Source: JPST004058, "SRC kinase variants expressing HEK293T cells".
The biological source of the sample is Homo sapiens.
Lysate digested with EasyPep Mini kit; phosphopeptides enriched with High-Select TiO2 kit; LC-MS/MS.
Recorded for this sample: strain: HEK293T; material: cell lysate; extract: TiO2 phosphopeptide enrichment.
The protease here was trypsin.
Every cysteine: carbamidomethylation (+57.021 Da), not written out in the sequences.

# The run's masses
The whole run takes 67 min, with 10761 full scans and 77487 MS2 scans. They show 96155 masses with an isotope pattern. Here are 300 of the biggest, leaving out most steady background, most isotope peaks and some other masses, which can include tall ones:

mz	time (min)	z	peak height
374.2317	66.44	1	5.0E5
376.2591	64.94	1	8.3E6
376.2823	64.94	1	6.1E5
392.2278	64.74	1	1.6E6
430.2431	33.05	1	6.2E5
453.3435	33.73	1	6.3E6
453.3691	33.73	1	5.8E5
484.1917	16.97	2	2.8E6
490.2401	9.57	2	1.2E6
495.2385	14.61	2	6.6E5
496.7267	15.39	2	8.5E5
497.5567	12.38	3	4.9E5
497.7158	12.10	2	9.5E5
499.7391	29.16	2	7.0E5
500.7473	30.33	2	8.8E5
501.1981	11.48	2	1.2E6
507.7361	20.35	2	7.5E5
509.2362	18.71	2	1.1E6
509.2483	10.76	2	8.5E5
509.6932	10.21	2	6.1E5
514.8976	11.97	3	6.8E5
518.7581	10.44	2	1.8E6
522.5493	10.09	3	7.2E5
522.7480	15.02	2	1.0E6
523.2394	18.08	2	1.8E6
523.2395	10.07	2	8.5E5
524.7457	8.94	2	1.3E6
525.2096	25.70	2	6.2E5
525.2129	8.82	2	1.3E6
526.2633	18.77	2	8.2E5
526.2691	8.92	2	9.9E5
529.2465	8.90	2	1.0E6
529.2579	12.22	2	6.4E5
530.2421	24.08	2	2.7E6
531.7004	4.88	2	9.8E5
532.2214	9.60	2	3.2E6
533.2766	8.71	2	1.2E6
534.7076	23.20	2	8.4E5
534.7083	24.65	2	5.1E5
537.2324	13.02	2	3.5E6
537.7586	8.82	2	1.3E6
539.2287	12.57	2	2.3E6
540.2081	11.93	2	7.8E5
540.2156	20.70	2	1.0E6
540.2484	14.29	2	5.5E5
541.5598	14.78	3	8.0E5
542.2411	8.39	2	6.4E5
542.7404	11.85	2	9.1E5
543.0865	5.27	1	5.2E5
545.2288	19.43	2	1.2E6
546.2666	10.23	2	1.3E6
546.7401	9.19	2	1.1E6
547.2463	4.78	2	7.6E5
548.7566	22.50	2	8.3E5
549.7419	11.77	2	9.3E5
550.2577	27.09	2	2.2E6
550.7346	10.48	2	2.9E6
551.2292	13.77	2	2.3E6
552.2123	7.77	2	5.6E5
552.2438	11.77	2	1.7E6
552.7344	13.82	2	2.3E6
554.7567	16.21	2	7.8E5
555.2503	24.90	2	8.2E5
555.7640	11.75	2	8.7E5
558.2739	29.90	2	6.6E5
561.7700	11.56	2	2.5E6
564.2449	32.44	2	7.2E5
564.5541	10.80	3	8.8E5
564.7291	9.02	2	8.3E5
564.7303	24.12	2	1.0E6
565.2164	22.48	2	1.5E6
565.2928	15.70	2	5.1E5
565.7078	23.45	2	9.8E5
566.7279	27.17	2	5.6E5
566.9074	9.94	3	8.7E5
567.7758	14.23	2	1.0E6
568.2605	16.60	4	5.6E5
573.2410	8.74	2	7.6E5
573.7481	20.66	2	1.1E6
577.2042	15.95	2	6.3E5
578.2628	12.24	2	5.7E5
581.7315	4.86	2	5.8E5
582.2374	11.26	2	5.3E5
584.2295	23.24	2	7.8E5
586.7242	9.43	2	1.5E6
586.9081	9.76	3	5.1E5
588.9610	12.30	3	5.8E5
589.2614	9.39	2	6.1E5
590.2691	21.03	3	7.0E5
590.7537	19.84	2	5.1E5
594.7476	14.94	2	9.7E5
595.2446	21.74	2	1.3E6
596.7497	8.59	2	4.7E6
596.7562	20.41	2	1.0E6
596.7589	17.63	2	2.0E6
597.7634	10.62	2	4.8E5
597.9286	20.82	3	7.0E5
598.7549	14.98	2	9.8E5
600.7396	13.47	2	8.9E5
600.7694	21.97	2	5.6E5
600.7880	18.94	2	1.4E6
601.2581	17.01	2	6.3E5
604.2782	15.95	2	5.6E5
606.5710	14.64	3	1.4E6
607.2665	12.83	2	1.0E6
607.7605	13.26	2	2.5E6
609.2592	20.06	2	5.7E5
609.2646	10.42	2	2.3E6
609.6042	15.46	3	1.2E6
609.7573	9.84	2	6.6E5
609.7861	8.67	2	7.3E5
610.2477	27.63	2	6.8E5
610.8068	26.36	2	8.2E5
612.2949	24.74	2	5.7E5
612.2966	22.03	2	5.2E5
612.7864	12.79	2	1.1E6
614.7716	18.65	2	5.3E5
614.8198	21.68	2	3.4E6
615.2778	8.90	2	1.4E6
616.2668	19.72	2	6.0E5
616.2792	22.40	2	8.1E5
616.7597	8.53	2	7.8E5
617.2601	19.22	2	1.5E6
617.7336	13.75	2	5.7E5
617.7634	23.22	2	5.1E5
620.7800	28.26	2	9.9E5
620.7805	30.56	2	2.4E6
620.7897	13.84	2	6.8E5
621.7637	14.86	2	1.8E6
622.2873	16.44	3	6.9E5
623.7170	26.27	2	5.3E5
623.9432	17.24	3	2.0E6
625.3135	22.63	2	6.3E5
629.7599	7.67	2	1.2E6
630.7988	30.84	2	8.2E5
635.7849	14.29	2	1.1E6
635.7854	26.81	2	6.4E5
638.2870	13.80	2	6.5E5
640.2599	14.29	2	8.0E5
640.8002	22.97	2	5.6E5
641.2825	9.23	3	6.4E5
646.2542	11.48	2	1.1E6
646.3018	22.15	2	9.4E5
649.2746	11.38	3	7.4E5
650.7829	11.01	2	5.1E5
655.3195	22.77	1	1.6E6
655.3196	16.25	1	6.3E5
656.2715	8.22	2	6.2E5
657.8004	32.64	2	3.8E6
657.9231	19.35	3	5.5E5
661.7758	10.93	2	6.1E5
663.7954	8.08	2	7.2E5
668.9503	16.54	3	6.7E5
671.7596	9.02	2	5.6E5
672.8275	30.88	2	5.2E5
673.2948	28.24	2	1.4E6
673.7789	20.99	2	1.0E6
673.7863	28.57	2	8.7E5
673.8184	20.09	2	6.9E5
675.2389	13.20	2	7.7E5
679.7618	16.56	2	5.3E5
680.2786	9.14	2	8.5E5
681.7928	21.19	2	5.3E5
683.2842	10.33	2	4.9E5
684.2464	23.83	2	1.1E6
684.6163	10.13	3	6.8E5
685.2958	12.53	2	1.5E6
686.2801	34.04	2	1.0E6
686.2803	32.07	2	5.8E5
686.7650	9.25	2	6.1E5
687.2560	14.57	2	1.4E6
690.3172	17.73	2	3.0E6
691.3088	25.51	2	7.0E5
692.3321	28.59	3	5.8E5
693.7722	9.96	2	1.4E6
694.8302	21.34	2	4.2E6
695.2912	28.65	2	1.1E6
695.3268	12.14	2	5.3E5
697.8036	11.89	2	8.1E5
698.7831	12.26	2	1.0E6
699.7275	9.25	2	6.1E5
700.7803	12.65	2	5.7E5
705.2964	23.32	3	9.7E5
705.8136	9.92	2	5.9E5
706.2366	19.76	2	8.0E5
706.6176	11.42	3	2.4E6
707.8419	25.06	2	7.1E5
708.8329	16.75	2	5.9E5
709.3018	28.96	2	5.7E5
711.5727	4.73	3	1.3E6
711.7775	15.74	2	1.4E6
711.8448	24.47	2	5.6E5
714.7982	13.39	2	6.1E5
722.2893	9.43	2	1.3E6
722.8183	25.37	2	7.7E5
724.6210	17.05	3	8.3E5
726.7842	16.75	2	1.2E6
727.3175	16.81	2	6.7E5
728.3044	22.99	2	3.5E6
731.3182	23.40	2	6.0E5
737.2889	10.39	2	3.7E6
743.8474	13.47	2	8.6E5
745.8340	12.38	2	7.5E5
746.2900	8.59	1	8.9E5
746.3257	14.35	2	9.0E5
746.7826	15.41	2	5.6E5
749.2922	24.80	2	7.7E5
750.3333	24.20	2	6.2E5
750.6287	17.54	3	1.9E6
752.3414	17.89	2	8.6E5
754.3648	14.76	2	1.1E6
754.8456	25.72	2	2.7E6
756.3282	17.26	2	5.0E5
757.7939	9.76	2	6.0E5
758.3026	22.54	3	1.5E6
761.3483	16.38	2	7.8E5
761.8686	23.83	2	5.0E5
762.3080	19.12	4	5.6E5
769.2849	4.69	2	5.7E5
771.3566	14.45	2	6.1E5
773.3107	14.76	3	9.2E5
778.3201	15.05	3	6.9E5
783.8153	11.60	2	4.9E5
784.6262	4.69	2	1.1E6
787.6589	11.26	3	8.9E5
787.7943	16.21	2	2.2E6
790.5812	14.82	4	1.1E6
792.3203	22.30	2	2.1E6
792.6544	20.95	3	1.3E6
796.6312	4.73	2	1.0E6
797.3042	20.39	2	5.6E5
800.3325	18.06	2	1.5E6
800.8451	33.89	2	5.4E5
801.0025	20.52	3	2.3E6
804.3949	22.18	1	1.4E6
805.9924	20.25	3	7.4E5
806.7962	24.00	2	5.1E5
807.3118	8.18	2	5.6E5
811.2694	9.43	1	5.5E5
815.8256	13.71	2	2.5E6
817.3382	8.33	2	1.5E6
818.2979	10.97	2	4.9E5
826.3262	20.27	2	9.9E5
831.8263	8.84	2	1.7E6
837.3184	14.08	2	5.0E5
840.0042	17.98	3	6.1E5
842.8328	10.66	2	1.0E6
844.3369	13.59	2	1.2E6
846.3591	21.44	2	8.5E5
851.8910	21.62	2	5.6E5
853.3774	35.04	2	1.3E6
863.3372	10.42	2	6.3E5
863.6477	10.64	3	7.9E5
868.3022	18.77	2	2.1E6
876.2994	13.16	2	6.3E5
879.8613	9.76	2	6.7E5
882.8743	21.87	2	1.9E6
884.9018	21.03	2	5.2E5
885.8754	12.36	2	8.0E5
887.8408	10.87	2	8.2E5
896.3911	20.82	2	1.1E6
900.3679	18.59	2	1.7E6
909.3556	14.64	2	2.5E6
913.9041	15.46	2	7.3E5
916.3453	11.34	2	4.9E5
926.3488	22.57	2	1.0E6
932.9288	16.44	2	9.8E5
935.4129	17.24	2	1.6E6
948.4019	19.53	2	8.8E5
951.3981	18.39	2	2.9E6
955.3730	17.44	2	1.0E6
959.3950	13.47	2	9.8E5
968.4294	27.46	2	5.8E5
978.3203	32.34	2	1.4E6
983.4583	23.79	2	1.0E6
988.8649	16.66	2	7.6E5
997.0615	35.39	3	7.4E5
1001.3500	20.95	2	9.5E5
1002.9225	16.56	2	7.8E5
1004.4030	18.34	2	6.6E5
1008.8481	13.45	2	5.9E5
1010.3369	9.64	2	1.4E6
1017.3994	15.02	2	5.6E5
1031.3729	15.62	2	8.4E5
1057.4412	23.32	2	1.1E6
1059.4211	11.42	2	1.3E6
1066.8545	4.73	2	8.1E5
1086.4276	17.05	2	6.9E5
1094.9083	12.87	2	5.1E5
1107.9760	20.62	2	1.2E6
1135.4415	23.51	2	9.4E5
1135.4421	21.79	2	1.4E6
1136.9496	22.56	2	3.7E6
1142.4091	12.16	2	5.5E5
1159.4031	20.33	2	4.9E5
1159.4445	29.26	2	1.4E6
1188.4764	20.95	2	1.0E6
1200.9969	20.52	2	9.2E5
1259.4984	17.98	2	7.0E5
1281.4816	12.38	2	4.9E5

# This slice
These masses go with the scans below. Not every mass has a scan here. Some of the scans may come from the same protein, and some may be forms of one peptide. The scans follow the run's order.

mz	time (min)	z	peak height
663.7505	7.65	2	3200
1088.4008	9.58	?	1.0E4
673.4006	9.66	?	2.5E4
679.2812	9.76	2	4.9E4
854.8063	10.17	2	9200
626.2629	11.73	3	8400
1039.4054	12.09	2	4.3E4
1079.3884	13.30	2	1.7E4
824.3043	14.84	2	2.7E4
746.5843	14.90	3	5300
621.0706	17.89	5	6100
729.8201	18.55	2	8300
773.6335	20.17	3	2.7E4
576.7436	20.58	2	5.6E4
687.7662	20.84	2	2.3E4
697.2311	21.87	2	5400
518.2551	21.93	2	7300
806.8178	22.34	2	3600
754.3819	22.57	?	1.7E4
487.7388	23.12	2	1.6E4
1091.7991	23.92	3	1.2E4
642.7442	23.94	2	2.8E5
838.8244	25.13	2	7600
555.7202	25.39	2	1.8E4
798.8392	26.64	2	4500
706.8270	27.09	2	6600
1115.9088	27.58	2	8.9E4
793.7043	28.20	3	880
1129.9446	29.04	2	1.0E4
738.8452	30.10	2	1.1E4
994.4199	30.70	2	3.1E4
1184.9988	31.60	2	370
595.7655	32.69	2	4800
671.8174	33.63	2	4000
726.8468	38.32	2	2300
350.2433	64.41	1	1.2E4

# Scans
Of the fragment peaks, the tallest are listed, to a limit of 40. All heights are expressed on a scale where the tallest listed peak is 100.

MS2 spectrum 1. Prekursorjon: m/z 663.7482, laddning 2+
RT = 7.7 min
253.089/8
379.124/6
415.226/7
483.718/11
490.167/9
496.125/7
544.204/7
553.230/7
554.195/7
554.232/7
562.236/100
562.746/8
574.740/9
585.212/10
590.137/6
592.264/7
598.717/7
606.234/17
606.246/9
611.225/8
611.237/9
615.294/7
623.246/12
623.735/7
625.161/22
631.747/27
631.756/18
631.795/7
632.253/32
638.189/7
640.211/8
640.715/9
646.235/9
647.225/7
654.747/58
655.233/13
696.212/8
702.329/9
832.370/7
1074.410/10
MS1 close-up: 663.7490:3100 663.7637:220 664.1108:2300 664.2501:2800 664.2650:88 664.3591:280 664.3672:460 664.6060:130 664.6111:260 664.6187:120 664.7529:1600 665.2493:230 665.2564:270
Peptide: DHY(ph)EATAM(ox)HR, probability 99%
Protein: 26S proteasome non-ATPase regulatory subunit 10 (PSMD10, O75832)
Annotation: 253.089 b2 | 496.125 b3 | 606.234 y9^2 | 625.161 b4 | 631.747 parent-64^2 | 632.253 parent-64^2 iso1 | 654.747 parent-18^2 | 655.233 parent-17^2 | 696.212 b5 | 702.329 y6 | 1074.410 y8

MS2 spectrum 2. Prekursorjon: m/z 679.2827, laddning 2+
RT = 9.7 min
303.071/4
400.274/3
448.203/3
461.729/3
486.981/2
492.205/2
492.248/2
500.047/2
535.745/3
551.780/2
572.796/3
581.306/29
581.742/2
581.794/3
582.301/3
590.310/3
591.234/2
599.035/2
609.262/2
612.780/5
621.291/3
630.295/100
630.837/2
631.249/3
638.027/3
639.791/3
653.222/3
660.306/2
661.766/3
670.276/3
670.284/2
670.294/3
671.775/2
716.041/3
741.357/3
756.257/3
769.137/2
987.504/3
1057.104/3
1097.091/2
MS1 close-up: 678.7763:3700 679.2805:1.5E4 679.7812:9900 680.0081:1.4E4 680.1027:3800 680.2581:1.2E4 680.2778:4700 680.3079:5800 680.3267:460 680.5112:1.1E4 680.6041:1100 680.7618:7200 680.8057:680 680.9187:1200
Peptide: S(ph)GPHSAKGS(ph)LEK, probability 45% / SGPHS(ph)AKGS(ph)LEK, probability 10% / anything else, probability 45%
Positional isomers that this scan does not fully resolve.
Protein: Cystathionine beta-synthase (CBS, P35520), if the peptide is right
Annotation under the best match: 630.295 parent-98^2 | 670.276 parent-18^2 | 741.357 y6

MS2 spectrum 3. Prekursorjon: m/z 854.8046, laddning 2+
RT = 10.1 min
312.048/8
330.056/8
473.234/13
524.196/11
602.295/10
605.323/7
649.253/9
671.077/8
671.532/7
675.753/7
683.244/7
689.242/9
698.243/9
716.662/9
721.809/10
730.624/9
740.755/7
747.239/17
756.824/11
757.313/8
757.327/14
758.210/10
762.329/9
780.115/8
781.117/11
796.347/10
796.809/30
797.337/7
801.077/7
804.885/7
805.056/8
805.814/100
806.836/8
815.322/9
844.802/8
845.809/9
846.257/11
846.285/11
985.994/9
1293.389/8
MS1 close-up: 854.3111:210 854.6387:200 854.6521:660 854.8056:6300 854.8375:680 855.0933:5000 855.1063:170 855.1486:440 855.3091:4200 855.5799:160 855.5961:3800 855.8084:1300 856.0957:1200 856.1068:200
Peptide: SKPSS(ph)S(ph)EEDEGPGDK, probability 20% / SKPS(ph)SS(ph)EEDEGPGDK, probability 20% / SKPS(ph)S(ph)SEEDEGPGDK, probability 15% / anything else, probability 45%
Positional isomers that this scan does not fully resolve.
Protein: DNA repair protein complementing XP-C cells (XPC, Q01831), if the peptide is right
Annotation under the best match: 473.234 y5 | 698.243 y13-98^2 | 747.239 y13^2 | 805.814 parent-98^2 | 845.809 parent-18^2 | 846.285 parent-17^2 | 1293.389 b11

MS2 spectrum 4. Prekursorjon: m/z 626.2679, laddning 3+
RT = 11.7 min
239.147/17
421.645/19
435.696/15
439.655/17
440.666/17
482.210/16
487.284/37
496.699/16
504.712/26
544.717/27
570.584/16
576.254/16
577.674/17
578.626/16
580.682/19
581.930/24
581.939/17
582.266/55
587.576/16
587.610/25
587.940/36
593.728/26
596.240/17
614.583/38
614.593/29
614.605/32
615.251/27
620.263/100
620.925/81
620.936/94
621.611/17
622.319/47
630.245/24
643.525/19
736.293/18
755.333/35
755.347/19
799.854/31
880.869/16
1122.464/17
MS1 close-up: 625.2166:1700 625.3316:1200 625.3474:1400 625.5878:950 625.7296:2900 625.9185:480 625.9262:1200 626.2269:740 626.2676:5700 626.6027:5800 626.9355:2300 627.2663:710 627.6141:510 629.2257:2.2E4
Peptide: QKHEY(ph)ELNST(ph)PDKK, probability 35% / QKHEY(ph)ELNS(ph)TPDKK, probability 20% / anything else, probability 45%
Positional isomers that this scan does not fully resolve.
Protein: Protein TASOR (TASOR, Q9UK61), if the peptide is right
Annotation under the best match: 239.147 b2-18 | 439.655 b6-17^2 | 487.284 y4 | 504.712 b7^2 | 596.240 b9-18^2 | 620.263 parent-18^3 | 755.333 y6 | 1122.464 b8

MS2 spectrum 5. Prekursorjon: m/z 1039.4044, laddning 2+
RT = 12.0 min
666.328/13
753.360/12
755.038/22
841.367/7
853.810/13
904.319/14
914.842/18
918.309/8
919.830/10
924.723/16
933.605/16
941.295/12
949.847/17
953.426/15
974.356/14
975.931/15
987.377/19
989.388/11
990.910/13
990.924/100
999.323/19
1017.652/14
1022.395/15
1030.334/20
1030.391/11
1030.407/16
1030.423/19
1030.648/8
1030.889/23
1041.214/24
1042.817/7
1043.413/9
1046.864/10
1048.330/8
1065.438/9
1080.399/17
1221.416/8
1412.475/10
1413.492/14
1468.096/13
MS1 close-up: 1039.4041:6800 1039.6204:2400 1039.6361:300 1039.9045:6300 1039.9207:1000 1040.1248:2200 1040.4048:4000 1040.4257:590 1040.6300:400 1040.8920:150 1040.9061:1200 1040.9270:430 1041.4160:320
Peptide: HIVSNDSS(ph)DSDDESHEPK, probability 40% / HIVSNDS(ph)SDSDDESHEPK, probability 15% / anything else, probability 45%
Positional isomers that this scan does not fully resolve.
Protein: Cytosolic phospholipase A2 (PLA2G4A, P47712), if the peptide is right
Annotation under the best match: 666.328 b6 | 753.360 b7 | 841.367 y7 | 1030.391 parent-18^2 | 1030.889 parent-17^2 | 1043.413 y9 | 1412.475 y12

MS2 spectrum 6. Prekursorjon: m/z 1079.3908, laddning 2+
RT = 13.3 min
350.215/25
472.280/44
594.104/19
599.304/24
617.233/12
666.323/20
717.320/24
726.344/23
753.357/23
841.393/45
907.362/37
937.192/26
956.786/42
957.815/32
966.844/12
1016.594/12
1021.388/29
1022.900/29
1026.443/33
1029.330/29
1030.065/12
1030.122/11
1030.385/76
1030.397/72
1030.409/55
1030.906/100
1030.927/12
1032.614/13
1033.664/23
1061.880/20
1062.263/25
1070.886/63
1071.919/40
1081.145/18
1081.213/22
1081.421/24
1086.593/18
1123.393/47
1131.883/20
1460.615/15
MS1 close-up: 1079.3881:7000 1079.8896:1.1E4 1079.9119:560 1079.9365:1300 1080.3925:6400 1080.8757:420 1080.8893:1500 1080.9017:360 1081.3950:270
Peptide: HIVSNDSS(ph)DS(ph)DDESHEPK, probability 70% / HIVSNDS(ph)SDS(ph)DDESHEPK, probability 10% / HIVSNDSS(ph)DSDDES(ph)HEPK, probability 5% / anything else, probability 15%
Positional isomers that this scan does not fully resolve.
Protein: Cytosolic phospholipase A2 (PLA2G4A, P47712)
Annotation under the best match: 350.215 b3 | 666.323 b6 | 726.344 y6 | 753.357 b7 | 957.815 b16^2 | 1030.397 parent-98^2 | 1030.906 parent-98^2 iso1 | 1070.886 parent-17^2 | 1123.393 y9

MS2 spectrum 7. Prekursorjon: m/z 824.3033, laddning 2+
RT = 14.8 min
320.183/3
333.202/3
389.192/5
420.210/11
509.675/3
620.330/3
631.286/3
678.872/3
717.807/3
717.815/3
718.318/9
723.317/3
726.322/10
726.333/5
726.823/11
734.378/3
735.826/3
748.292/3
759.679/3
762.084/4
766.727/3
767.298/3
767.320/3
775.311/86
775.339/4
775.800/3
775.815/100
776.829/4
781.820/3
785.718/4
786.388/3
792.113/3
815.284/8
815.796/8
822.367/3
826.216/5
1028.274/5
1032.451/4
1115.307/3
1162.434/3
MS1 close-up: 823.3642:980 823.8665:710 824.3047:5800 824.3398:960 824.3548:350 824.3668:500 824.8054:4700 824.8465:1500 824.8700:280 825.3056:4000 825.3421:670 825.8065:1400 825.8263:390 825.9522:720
Peptide: RYS(ph)GS(ph)DSDSISEGK, probability 65% / RY(ph)SGS(ph)DSDSISEGK, probability 10% / RY(ph)S(ph)GSDSDSISEGK, probability 5% / anything else, probability 20%
Positional isomers that this scan does not fully resolve.
Protein: Chromodomain-helicase-DNA-binding protein 1 (CHD1, O14646)
Annotation under the best match: 389.192 b3-98 | 420.210 y4 | 620.330 y6 | 718.318 y7-17 | 775.311 parent-98^2 | 775.815 parent-98^2 iso1 | 826.216 b6 | 1028.274 b8 | 1115.307 b9

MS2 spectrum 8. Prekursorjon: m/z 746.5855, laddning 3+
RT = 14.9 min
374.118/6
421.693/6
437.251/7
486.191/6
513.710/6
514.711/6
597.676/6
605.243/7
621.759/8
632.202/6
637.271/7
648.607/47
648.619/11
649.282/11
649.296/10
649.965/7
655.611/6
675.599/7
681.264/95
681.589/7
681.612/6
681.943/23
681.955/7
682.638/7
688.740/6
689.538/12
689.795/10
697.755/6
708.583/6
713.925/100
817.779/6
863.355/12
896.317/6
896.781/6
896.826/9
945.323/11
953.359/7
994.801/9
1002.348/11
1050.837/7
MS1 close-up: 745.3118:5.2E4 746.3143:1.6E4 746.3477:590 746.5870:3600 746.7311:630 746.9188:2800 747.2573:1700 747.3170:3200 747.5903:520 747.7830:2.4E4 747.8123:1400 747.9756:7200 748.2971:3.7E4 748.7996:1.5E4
Peptide: HIVSNDSS(ph)DS(ph)DDES(ph)HEPK, probability 15% / HIVSNDS(ph)SDS(ph)DDES(ph)HEPK, probability 10% / HIVSNDS(ph)S(ph)DSDDES(ph)HEPK, probability 10% / HIVSNDS(ph)S(ph)DS(ph)DDESHEPK, probability 5% / anything else, probability 60%
Positional isomers that this scan does not fully resolve.
Protein: Cytosolic phospholipase A2 (PLA2G4A, P47712), if the peptide is right
Annotation under the best match: 437.251 b4 | 649.296 b6-17 | 713.925 parent-98^3 | 945.323 y16-98^2 | 1050.837 y17^2

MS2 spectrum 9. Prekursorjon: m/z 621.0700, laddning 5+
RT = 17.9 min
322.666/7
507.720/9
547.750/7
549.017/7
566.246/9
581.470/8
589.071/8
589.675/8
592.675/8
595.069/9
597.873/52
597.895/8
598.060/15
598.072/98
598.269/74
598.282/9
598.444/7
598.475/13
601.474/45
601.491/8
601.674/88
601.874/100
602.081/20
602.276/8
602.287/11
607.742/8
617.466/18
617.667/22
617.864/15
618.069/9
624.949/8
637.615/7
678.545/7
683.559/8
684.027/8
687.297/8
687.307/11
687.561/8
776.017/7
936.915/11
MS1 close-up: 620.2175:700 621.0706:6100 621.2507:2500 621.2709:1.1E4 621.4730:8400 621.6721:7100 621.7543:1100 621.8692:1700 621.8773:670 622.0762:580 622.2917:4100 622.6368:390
Peptide: unassigned

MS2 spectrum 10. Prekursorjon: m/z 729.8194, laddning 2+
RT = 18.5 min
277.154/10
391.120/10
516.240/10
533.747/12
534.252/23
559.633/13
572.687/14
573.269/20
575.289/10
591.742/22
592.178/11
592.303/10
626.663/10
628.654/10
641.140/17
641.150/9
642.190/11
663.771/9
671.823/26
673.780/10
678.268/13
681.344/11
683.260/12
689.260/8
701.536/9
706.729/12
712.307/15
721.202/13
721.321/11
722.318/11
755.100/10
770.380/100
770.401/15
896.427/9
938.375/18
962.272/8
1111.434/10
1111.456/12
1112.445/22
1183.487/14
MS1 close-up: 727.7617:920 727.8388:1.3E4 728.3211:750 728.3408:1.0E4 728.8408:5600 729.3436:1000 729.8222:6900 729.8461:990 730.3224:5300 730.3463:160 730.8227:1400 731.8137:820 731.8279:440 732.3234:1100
Peptide: IYASSS(ph)PPDTGQR, probability 55% / IYAS(ph)SSPPDTGQR, probability 20% / IYASS(ph)SPPDTGQR, probability 10%
Positional isomers that this scan does not fully resolve.
Protein: 5'-AMP-activated protein kinase subunit gamma-2 (PRKAG2, Q9UGJ0)
Annotation under the best match: 277.154 b2 | 591.742 y11^2 | 689.260 b6 | 770.380 y7 | 1111.434 y10

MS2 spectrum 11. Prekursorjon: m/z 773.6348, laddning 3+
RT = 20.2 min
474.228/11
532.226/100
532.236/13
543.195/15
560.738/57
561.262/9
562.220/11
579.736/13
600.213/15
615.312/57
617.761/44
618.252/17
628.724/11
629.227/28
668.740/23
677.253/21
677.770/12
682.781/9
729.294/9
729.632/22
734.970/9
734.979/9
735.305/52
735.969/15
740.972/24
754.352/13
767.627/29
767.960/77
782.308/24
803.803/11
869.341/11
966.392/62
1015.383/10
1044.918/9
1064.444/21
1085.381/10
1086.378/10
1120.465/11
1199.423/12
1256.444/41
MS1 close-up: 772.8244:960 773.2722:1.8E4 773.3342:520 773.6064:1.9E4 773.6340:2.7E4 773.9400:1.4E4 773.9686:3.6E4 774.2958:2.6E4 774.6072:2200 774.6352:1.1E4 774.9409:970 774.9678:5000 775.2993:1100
Peptide: T(ph)EARSSDEENGPPSS(ph)PDLDR, probability 30% / TEARSS(ph)DEENGPPSS(ph)PDLDR, probability 30% / TEARS(ph)SDEENGPPSS(ph)PDLDR, probability 25%
Positional isomers that this scan does not fully resolve.
Protein: Proline-rich AKT1 substrate 1 (AKT1S1, Q96B36)
Annotation under the best match: 532.226 y9^2 | 543.195 b9^2 | 560.738 y10^2 | 579.736 b11-98^2 | 600.213 b10^2 | 615.312 y5 | 617.761 y11^2 | 628.724 b11^2 | 668.740 b12-17^2 | 677.253 b12^2 | 740.972 parent-98^3 | 767.627 parent-18^3 | 767.960 parent-17^3 | 782.308 y6 | 803.803 b15-98^2 | 869.341 y7 | 966.392 y8 | 1015.383 b18^2 | 1085.381 b9 | 1086.378 b9 iso1 | 1120.465 y10 | 1199.423 b10 | 1256.444 b11

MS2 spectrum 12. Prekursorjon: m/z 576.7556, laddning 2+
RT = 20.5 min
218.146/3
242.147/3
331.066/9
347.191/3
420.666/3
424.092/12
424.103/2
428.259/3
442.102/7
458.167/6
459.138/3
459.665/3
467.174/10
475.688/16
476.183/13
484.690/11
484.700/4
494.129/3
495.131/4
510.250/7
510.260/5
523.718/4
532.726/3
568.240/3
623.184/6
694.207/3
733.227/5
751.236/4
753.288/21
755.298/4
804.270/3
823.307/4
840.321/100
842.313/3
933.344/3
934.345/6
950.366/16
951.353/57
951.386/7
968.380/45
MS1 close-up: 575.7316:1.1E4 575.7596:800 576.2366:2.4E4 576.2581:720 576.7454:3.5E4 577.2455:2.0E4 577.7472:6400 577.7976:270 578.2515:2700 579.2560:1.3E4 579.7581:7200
Peptide: ALQSY(ph)YEAK, probability 95%
Protein: U3 small nucleolar RNA-associated protein 14 homolog A (UTP14A, Q9BVJ6) (or a close relative)
Annotation: 218.146 y2 | 347.191 y3 | 420.666 y6^2 | 475.688 y7-18^2 | 476.183 y7-17^2 | 484.690 y7^2 | 510.260 y4 | 532.726 y8-17^2 | 568.240 parent-17^2 | 753.288 y5 | 823.307 y6-17 | 840.321 y6 | 950.366 y7-18 | 951.353 y7-17 | 968.380 y7

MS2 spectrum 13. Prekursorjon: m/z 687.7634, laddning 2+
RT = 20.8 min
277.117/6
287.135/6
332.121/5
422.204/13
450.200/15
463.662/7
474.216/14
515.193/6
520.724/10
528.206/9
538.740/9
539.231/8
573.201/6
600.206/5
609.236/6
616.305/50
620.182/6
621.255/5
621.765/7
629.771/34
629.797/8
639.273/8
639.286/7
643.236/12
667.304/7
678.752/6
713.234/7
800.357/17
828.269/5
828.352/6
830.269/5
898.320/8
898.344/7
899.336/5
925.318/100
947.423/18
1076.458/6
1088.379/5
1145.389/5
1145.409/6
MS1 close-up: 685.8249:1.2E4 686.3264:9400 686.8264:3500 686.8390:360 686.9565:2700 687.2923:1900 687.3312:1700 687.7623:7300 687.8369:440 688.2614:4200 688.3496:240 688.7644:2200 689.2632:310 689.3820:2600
Peptide: SAAGYPDY(ph)YCK, probability 45% / SAAGYPDYY(ph)CK, probability 40%
Positional isomers that this scan does not fully resolve.
Protein: Chromodomain-helicase-DNA-binding protein 1 (CHD1, O14646)
Annotation under the best match: 287.135 b4 | 422.204 a5 | 450.200 b5 | 573.201 y8^2 | 600.206 y9-17^2 | 678.752 parent-18^2 | 713.234 y4 | 828.269 y5 | 925.318 y6 | 1088.379 y7 | 1145.409 y8

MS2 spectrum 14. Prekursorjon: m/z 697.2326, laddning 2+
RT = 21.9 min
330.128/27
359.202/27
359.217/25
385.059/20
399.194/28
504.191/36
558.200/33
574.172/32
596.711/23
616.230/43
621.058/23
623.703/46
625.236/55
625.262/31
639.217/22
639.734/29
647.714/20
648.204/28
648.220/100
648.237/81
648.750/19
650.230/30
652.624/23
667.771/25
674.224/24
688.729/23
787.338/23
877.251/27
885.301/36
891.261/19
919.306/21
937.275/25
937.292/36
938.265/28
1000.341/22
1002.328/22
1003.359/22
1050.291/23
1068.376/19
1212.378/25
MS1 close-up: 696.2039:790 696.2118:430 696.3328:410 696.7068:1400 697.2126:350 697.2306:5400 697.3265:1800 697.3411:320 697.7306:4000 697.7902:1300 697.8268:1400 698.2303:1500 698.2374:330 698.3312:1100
Peptide: unidentified

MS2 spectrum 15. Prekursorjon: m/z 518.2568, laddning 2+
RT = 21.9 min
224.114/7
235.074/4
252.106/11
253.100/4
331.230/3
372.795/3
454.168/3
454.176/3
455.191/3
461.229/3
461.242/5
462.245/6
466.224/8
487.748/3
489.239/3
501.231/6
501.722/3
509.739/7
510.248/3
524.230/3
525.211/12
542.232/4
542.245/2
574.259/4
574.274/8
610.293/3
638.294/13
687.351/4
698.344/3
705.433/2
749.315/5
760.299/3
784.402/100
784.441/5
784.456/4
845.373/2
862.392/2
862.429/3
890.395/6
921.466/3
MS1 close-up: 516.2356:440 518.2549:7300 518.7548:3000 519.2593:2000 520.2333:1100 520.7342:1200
Peptide: NHPLY(ph)ALK, probability 99%
Protein: DNA repair protein complementing XP-C cells (XPC, Q01831)
Annotation: 224.114 a2 | 252.106 b2 | 331.230 y3 | 461.229 y7^2 | 462.245 b4 | 509.739 parent-17^2 | 525.211 internal-PLY(ph)A | 574.259 y4 | 638.294 internal-PLY(ph)AL | 687.351 y5 | 784.402 y6 | 921.466 y7

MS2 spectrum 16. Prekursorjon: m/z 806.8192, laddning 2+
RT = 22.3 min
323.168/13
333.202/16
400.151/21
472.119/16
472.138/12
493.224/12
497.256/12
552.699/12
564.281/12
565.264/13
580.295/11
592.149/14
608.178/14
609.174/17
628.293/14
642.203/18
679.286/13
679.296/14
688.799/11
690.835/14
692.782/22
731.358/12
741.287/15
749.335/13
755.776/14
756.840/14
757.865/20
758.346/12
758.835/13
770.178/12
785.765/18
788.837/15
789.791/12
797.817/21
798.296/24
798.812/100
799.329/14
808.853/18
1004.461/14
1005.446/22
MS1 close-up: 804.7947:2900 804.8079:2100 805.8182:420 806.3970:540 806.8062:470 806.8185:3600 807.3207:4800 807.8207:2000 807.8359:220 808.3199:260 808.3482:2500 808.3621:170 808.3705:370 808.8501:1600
Peptide: NNY(ph)HPVEDACWK, probability 50% / anything else, probability 50%
Protein: DNA ligase 1 (LIG1, P18858), if the peptide is right
Annotation: 472.119 b3 | 493.224 y3 | 592.149 b4-17 | 609.174 b4 | 679.286 y5 | 692.782 y10^2 | 741.287 y11-17^2 | 797.817 parent-18^2 | 798.296 parent-17^2 | 1004.461 y8

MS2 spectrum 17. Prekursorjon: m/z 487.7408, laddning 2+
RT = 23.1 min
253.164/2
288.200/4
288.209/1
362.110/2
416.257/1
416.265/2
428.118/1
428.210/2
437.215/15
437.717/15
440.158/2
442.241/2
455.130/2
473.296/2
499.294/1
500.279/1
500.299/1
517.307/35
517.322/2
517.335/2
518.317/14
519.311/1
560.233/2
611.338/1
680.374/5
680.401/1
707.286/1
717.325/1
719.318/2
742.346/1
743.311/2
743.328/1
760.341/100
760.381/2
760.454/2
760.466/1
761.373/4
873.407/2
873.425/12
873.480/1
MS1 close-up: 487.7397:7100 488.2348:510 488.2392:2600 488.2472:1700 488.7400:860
Peptide: TLY(ph)TQIR, probability 99%
Protein: COP9 signalosome complex subunit 1 (GPS1, Q13098)
Annotation: 288.200 y2 | 416.265 y3 | 428.210 y6-18^2 | 437.215 y6^2 | 437.717 y6^2 iso1 | 440.158 b3-18 | 499.294 y4-18 | 500.279 y4-17 | 517.307 y4 | 743.311 y5-17 | 760.341 y5 | 873.425 y6

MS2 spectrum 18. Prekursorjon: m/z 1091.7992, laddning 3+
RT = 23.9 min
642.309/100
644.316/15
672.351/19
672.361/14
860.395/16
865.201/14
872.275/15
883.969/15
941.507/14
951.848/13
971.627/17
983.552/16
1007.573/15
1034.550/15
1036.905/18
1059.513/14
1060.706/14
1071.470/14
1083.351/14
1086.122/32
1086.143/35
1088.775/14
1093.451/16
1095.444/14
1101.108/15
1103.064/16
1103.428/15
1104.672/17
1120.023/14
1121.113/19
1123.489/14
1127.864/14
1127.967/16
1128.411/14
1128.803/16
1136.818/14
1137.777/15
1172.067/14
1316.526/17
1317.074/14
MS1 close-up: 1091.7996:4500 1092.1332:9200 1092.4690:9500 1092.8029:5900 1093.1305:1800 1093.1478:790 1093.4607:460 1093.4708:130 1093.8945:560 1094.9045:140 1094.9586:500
Peptide: ITETGAVKPTGECSGEQSPDTNY(ph)EPPGEDK, probability 25% / ITETGAVKPTGECSGEQS(ph)PDTNYEPPGEDK, probability 25% / ITETGAVKPTGECSGEQSPDT(ph)NYEPPGEDK, probability 5% / anything else, probability 45%
Positional isomers that this scan does not fully resolve.
Protein: Centromere protein F (CENPF, P49454), if the peptide is right
Annotation under the best match: 642.309 y6 | 672.361 b7 | 1086.122 parent-17^3 | 1128.411 y9 | 1316.526 b24^2

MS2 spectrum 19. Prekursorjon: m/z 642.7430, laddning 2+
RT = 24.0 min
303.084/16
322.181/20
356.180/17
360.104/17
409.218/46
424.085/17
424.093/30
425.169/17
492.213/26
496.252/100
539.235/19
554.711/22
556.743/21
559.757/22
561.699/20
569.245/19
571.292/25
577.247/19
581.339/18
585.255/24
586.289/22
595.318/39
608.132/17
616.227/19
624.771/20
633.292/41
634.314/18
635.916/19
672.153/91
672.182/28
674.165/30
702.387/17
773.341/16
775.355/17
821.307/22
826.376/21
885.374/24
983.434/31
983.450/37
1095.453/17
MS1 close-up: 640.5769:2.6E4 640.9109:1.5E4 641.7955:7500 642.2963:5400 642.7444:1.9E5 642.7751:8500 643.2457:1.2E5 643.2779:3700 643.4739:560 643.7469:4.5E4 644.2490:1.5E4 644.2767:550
Peptide: ES(ph)YDDVSSFR, probability 70% / ESY(ph)DDVSSFR, probability 20%
Positional isomers that this scan does not fully resolve.
Protein: Probable rRNA-processing protein EBP2 (EBNA1BP2, Q99848)
Annotation under the best match: 409.218 y3 | 496.252 y4 | 595.318 y5 | 672.153 b5-18

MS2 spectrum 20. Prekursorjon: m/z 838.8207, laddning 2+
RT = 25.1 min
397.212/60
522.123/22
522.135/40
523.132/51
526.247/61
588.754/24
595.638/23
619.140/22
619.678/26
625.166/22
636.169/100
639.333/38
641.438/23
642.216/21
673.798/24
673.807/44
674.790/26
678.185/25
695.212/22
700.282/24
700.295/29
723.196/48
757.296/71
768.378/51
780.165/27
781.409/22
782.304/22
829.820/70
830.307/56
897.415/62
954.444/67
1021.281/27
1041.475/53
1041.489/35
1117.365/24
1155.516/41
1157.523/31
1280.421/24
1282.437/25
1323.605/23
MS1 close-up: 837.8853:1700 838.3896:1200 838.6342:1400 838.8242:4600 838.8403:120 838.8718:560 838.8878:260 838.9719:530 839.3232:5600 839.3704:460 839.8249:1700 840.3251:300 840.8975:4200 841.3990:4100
Peptide: YDY(ph)NSGEELESYK, probability 55% / Y(ph)DYNSGEELESYK, probability 45%
Positional isomers that this scan does not fully resolve.
Protein: Serine-threonine kinase receptor-associated protein (STRAP, Q9Y3F4)
Annotation under the best match: 397.212 y3 | 522.123 b3 | 526.247 y4 | 619.140 b4-17 | 636.169 b4 | 639.333 y5 | 723.196 b5 | 757.296 y12^2 | 768.378 y6 | 829.820 parent-18^2 | 830.307 parent-17^2 | 897.415 y7 | 954.444 y8 | 1021.281 b8-17 | 1041.475 y9 | 1155.516 y10 | 1280.421 b10

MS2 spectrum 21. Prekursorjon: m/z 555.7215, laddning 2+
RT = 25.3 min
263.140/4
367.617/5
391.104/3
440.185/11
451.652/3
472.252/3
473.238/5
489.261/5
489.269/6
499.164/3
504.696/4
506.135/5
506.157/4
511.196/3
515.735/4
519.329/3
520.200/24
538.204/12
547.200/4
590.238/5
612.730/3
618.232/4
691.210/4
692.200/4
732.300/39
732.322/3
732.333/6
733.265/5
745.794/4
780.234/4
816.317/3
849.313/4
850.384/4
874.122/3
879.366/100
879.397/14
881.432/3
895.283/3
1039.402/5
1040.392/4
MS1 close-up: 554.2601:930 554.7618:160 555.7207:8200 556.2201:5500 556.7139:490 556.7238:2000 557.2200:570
Peptide: ACFY(ph)NLDK, probability 99%
Protein: Splicing factor 45 (RBM17, Q96I25)
Annotation: 391.104 internal-FY(ph) | 440.185 y6^2 | 489.269 y4 | 511.196 y7-18^2 | 520.200 y7^2 | 547.200 parent-17^2 | 618.232 internal-FY(ph)NL | 732.300 y5 | 849.313 b6 | 879.366 y6 | 1039.402 y7

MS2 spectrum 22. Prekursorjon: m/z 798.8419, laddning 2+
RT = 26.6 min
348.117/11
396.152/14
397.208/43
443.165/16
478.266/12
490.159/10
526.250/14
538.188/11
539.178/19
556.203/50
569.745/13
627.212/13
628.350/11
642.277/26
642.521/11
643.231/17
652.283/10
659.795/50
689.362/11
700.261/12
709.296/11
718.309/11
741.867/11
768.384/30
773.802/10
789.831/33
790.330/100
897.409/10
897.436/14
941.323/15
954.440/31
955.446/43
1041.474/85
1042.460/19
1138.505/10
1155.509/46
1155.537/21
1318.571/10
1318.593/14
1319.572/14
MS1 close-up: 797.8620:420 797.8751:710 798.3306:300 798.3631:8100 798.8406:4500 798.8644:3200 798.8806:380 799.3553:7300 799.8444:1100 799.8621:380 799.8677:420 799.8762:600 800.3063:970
Peptide: YDYNSGEELESYK, probability 99%
Protein: Serine-threonine kinase receptor-associated protein (STRAP, Q9Y3F4)
Annotation: 397.208 y3 | 526.250 y4 | 538.188 b4-18 | 539.178 b4-17 | 556.203 b4 | 569.745 y10-17^2 | 643.231 b5 | 659.795 y11^2 | 700.261 b6 | 768.384 y6 | 789.831 parent-18^2 | 790.330 parent-17^2 | 897.409 y7 | 941.323 b8-17 | 954.440 y8 | 1041.474 y9 | 1138.505 y10-17 | 1155.509 y10 | 1318.571 y11 | 1319.572 y11 iso1

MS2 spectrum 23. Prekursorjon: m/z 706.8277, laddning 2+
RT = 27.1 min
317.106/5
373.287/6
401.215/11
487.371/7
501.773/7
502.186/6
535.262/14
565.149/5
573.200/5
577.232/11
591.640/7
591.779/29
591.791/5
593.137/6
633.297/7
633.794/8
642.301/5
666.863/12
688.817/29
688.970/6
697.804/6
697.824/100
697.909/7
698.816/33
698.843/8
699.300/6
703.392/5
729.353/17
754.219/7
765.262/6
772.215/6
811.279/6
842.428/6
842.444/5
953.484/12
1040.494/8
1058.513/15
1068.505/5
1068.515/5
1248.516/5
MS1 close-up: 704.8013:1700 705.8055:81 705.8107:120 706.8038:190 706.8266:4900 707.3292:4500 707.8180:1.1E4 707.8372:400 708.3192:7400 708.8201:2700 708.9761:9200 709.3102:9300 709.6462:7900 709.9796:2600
Peptide: ETNDSY(ph)HIILK, probability 98%
Protein: Alpha-globin transcription factor CP2 (TFCP2, Q12800)
Annotation: 373.287 y3 | 577.232 b9^2 | 591.779 y9^2 | 633.297 y10-18^2 | 633.794 y10-17^2 | 642.301 y10^2 | 697.824 parent-18^2 | 772.215 b6-18 | 953.484 y7 | 1068.515 y8 | 1248.516 b10-18

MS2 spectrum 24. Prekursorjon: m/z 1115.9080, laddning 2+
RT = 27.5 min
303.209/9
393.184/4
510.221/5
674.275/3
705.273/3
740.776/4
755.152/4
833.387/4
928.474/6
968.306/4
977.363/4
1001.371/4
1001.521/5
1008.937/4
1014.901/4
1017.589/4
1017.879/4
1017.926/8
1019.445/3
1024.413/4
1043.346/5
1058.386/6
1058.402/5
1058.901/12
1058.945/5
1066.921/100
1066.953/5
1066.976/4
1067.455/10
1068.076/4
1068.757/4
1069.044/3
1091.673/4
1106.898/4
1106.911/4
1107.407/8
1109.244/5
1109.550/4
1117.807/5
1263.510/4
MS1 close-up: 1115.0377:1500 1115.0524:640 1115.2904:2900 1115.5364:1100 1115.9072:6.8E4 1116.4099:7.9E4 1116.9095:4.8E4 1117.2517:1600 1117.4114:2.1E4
Peptide: DY(ph)LLSES(ph)EDEGDNDGERK, probability 50% / DY(ph)LLS(ph)ESEDEGDNDGERK, probability 30% / DYLLS(ph)ES(ph)EDEGDNDGERK, probability 10%
Positional isomers that this scan does not fully resolve.
Protein: U3 small nucleolar RNA-associated protein 14 homolog A (UTP14A, Q9BVJ6)
Annotation under the best match: 303.209 y2 | 510.221 y9^2 | 833.387 y7 | 968.306 b7 | 1019.445 y9 | 1058.386 y17^2 | 1066.921 parent-98^2 | 1106.898 parent-18^2 | 1107.407 parent-17^2 | 1263.510 y11

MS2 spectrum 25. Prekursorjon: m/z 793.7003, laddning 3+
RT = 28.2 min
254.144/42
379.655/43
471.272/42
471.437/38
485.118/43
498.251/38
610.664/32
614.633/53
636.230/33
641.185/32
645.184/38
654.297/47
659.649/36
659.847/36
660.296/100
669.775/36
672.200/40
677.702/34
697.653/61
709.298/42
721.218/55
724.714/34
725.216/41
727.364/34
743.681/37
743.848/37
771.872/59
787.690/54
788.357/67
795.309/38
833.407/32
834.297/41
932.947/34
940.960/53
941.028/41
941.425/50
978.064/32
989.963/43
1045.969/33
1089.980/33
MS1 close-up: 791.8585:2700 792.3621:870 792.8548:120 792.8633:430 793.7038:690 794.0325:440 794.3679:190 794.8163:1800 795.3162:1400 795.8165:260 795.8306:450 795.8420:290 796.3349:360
Peptide: SLAEPATS(ph)PGGNAEALATEGGDKR, probability 55% / anything else, probability 45%
Protein: Zinc finger and BTB domain-containing protein 17 (ZBTB17, Q13105), if the peptide is right
Annotation: 254.144 b3-18 | 498.251 b5 | 771.872 y16^2 | 787.690 parent-18^3 | 833.407 y8 | 940.960 y20-98^2 | 941.425 y19^2 | 989.963 y20^2 | 1045.969 y21-17^2 | 1089.980 y22^2

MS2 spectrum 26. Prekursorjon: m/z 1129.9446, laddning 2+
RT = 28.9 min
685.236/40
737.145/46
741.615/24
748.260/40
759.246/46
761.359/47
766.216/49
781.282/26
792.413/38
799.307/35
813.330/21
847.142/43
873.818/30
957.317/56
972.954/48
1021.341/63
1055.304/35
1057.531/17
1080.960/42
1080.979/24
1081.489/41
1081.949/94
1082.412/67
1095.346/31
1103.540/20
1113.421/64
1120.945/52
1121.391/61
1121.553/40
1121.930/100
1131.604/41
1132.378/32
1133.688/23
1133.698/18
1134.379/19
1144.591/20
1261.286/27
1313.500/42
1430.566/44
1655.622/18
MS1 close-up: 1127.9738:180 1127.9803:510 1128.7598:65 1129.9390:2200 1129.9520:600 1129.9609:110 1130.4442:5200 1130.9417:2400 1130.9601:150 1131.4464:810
Peptide: not identified

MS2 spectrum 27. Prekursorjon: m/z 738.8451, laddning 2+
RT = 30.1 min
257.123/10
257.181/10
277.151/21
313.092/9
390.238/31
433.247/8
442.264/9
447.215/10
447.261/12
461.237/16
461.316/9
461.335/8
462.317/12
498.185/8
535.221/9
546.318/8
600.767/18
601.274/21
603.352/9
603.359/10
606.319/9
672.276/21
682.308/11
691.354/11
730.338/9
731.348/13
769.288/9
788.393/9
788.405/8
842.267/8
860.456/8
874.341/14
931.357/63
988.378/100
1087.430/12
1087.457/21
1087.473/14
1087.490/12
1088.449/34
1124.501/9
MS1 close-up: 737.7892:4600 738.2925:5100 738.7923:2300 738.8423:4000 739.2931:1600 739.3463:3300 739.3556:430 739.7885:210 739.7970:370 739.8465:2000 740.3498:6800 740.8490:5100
Peptide: LYIVGGSDPY(ph)GQK, probability 99%
Protein: Influenza virus NS1A-binding protein (IVNS1ABP, Q9Y6Y0)
Annotation: 277.151 b2 | 390.238 b3 | 433.247 internal-YIVG | 535.221 y10-18^2 | 546.318 b5 | 600.767 y11^2 | 601.274 y11^2 iso1 | 603.352 b6 | 672.276 y5 | 682.308 y12^2 | 730.338 parent-17^2 | 769.288 y6-18 | 874.341 y7 | 931.357 y8 | 988.378 y9 | 1087.457 y10

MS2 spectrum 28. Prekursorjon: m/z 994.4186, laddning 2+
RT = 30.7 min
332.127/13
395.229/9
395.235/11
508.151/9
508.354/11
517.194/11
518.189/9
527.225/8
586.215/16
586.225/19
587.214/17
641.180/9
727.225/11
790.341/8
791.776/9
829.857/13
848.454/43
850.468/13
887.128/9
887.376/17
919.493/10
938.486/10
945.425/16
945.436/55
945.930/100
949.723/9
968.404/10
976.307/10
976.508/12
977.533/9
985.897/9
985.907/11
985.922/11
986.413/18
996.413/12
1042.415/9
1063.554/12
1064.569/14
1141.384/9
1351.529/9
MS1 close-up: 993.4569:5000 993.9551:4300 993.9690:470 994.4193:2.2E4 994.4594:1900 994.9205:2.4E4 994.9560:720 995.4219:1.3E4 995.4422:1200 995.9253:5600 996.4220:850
Peptide: SQDADS(ph)PGSSGAPENLTFK, probability 70% / SQDADSPGS(ph)SGAPENLTFK, probability 15% / anything else, probability 15%
Positional isomers that this scan does not fully resolve.
Protein: Afadin (AFDN, P55196)
Annotation under the best match: 395.229 y3 | 517.194 b5 | 586.215 b6-98 | 848.454 y7 | 919.493 y8 | 945.425 parent-98^2 | 976.508 y9 | 985.907 parent-17^2 | 986.413 parent-17^2 iso1 | 1042.415 b12-98 | 1063.554 y10

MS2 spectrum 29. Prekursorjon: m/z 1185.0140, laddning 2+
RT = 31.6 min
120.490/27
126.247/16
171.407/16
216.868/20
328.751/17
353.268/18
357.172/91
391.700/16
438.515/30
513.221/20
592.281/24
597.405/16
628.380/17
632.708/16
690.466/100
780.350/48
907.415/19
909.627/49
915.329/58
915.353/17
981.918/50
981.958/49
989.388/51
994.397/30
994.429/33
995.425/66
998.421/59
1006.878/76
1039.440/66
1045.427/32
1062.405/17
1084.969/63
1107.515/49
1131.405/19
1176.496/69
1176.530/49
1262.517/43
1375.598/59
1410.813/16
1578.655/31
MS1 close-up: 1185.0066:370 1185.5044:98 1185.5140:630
Peptide: TTATVDTY(ph)ESLLSDSNSNQSR, probability 60% / anything else, probability 40%
Protein: DENN domain-containing protein 4C (DENND4C, Q5VZ89), if the peptide is right
Annotation: 357.172 b4-18 | 915.353 b8-18 | 989.388 y17-17^2 | 994.429 y9 | 1039.440 y18-18^2 | 1062.405 b9 | 1107.515 y10 | 1131.405 b10-18 | 1176.496 parent-17^2 | 1262.517 b11 | 1375.598 b12

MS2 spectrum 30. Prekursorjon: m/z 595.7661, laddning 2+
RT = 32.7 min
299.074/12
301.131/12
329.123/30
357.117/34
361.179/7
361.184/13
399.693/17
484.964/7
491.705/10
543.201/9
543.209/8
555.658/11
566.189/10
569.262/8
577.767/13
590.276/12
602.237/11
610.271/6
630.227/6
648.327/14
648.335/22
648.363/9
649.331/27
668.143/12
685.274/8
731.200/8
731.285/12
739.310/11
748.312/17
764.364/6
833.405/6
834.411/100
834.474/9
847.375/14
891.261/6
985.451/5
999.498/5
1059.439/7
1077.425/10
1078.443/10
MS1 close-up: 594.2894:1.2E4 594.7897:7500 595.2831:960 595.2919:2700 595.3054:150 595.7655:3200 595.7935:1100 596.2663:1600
Peptide: LY(ph)WSTVDAR, probability 99%
Protein: Histone-lysine N-methyltransferase 2B (KMT2B, Q9UMN6)
Annotation: 329.123 a2 | 357.117 b2 | 361.184 y3 | 543.201 b3 | 602.237 a4 | 630.227 b4 | 648.335 y6 | 731.285 b5 | 834.411 y7 | 1059.439 y8-18 | 1077.425 y8

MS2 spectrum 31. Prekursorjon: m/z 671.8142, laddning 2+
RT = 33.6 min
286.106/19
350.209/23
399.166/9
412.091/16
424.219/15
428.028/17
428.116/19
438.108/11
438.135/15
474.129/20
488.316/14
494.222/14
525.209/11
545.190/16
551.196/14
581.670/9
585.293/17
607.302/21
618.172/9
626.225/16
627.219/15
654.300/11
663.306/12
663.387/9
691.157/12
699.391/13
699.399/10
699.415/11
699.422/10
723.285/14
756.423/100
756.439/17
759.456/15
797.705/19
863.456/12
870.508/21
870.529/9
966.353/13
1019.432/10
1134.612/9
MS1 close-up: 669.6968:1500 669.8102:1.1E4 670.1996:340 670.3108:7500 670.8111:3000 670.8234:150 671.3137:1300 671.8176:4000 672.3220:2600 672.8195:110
Peptide: ETY(ph)LGPNEVLK, probability 85% / ET(ph)YLGPNEVLK, probability 5%
Positional isomers that this scan does not fully resolve.
Protein: Protein TASOR (TASOR, Q9UK61)
Annotation under the best match: 350.209 y6^2 | 474.129 b3 | 488.316 y4 | 607.302 y10^2 | 626.225 b5-18 | 663.306 parent-17^2 | 699.399 y6 | 723.285 b6-18 | 756.423 y7 | 966.353 b8-18

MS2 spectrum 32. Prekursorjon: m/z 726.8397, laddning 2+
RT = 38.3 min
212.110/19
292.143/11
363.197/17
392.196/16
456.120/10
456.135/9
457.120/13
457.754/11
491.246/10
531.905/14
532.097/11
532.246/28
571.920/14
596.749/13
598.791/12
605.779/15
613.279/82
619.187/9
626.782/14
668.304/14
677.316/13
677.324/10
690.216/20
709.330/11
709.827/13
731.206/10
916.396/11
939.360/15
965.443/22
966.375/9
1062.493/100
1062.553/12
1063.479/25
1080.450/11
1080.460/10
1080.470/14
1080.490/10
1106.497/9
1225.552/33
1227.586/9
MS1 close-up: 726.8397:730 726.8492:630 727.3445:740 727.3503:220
Peptide: none found

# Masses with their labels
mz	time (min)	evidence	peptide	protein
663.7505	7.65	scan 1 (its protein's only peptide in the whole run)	DHY(ph)EATAM(ox)HR	PSMD10 (rests on one peptide)
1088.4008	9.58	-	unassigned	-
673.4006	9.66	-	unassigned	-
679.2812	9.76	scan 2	S(ph)GPHSAKGS(ph)LEK (only a guess)	CBS, if the peptide is right
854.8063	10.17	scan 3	SKPSS(ph)S(ph)EEDEGPGDK (only a guess)	XPC, if the peptide is right
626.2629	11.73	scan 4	QKHEY(ph)ELNST(ph)PDKK (only a guess)	TASOR, if the peptide is right
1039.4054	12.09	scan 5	HIVSNDSS(ph)DSDDESHEPK (only a guess)	PLA2G4A, if the peptide is right
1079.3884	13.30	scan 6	HIVSNDSS(ph)DS(ph)DDESHEPK (site uncertain)	PLA2G4A
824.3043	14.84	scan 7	RYS(ph)GS(ph)DSDSISEGK (site uncertain)	CHD1
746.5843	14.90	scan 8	HIVSNDSS(ph)DS(ph)DDES(ph)HEPK (only a guess)	PLA2G4A, if the peptide is right
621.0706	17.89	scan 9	unassigned	-
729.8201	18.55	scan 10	IYASSS(ph)PPDTGQR (site uncertain)	PRKAG2
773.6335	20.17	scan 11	T(ph)EARSSDEENGPPSS(ph)PDLDR (site uncertain)	AKT1S1
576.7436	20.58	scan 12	ALQSY(ph)YEAK	UTP14A (or a close relative)
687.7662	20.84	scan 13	SAAGYPDY(ph)YCK (site uncertain)	CHD1
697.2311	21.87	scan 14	unassigned	-
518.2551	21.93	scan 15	NHPLY(ph)ALK	XPC
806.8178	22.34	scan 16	NNY(ph)HPVEDACWK (uncertain)	LIG1, if the peptide is right
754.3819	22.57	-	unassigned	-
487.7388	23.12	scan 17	TLY(ph)TQIR	GPS1
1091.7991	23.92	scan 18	ITETGAVKPTGECSGEQSPDTNY(ph)EPPGEDK (only a guess)	CENPF, if the peptide is right
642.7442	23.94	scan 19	ES(ph)YDDVSSFR (site uncertain)	EBNA1BP2
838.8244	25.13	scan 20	YDY(ph)NSGEELESYK (site uncertain)	STRAP
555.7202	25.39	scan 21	ACFY(ph)NLDK	RBM17
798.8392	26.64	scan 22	YDYNSGEELESYK	STRAP
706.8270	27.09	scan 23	ETNDSY(ph)HIILK	TFCP2
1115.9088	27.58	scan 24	DY(ph)LLSES(ph)EDEGDNDGERK (site uncertain)	UTP14A
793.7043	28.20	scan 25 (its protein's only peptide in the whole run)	SLAEPATS(ph)PGGNAEALATEGGDKR (uncertain)	ZBTB17, if the peptide is right (rests on one peptide)
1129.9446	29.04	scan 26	unassigned	-
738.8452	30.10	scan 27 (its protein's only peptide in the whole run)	LYIVGGSDPY(ph)GQK	IVNS1ABP (rests on one peptide)
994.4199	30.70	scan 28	SQDADS(ph)PGSSGAPENLTFK (site uncertain)	AFDN
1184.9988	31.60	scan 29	TTATVDTY(ph)ESLLSDSNSNQSR (uncertain)	DENND4C, if the peptide is right
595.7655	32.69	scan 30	LY(ph)WSTVDAR	KMT2B
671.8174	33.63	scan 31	ETY(ph)LGPNEVLK (site uncertain)	TASOR
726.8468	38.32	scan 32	unassigned	-
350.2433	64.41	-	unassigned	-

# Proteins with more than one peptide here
- Scans 7 and 13: 2 peptides of Chromodomain-helicase-DNA-binding protein 1 (CHD1, O14646). These scans cover residues 402-412 and 1094-1107 of its 1710 residues.
- Scans 12 and 24: 2 peptides of U3 small nucleolar RNA-associated protein 14 homolog A (UTP14A, Q9BVJ6). These scans cover residues 25-42 and 232-240 of its 771 residues. 1 of the peptides could also come from a close relative.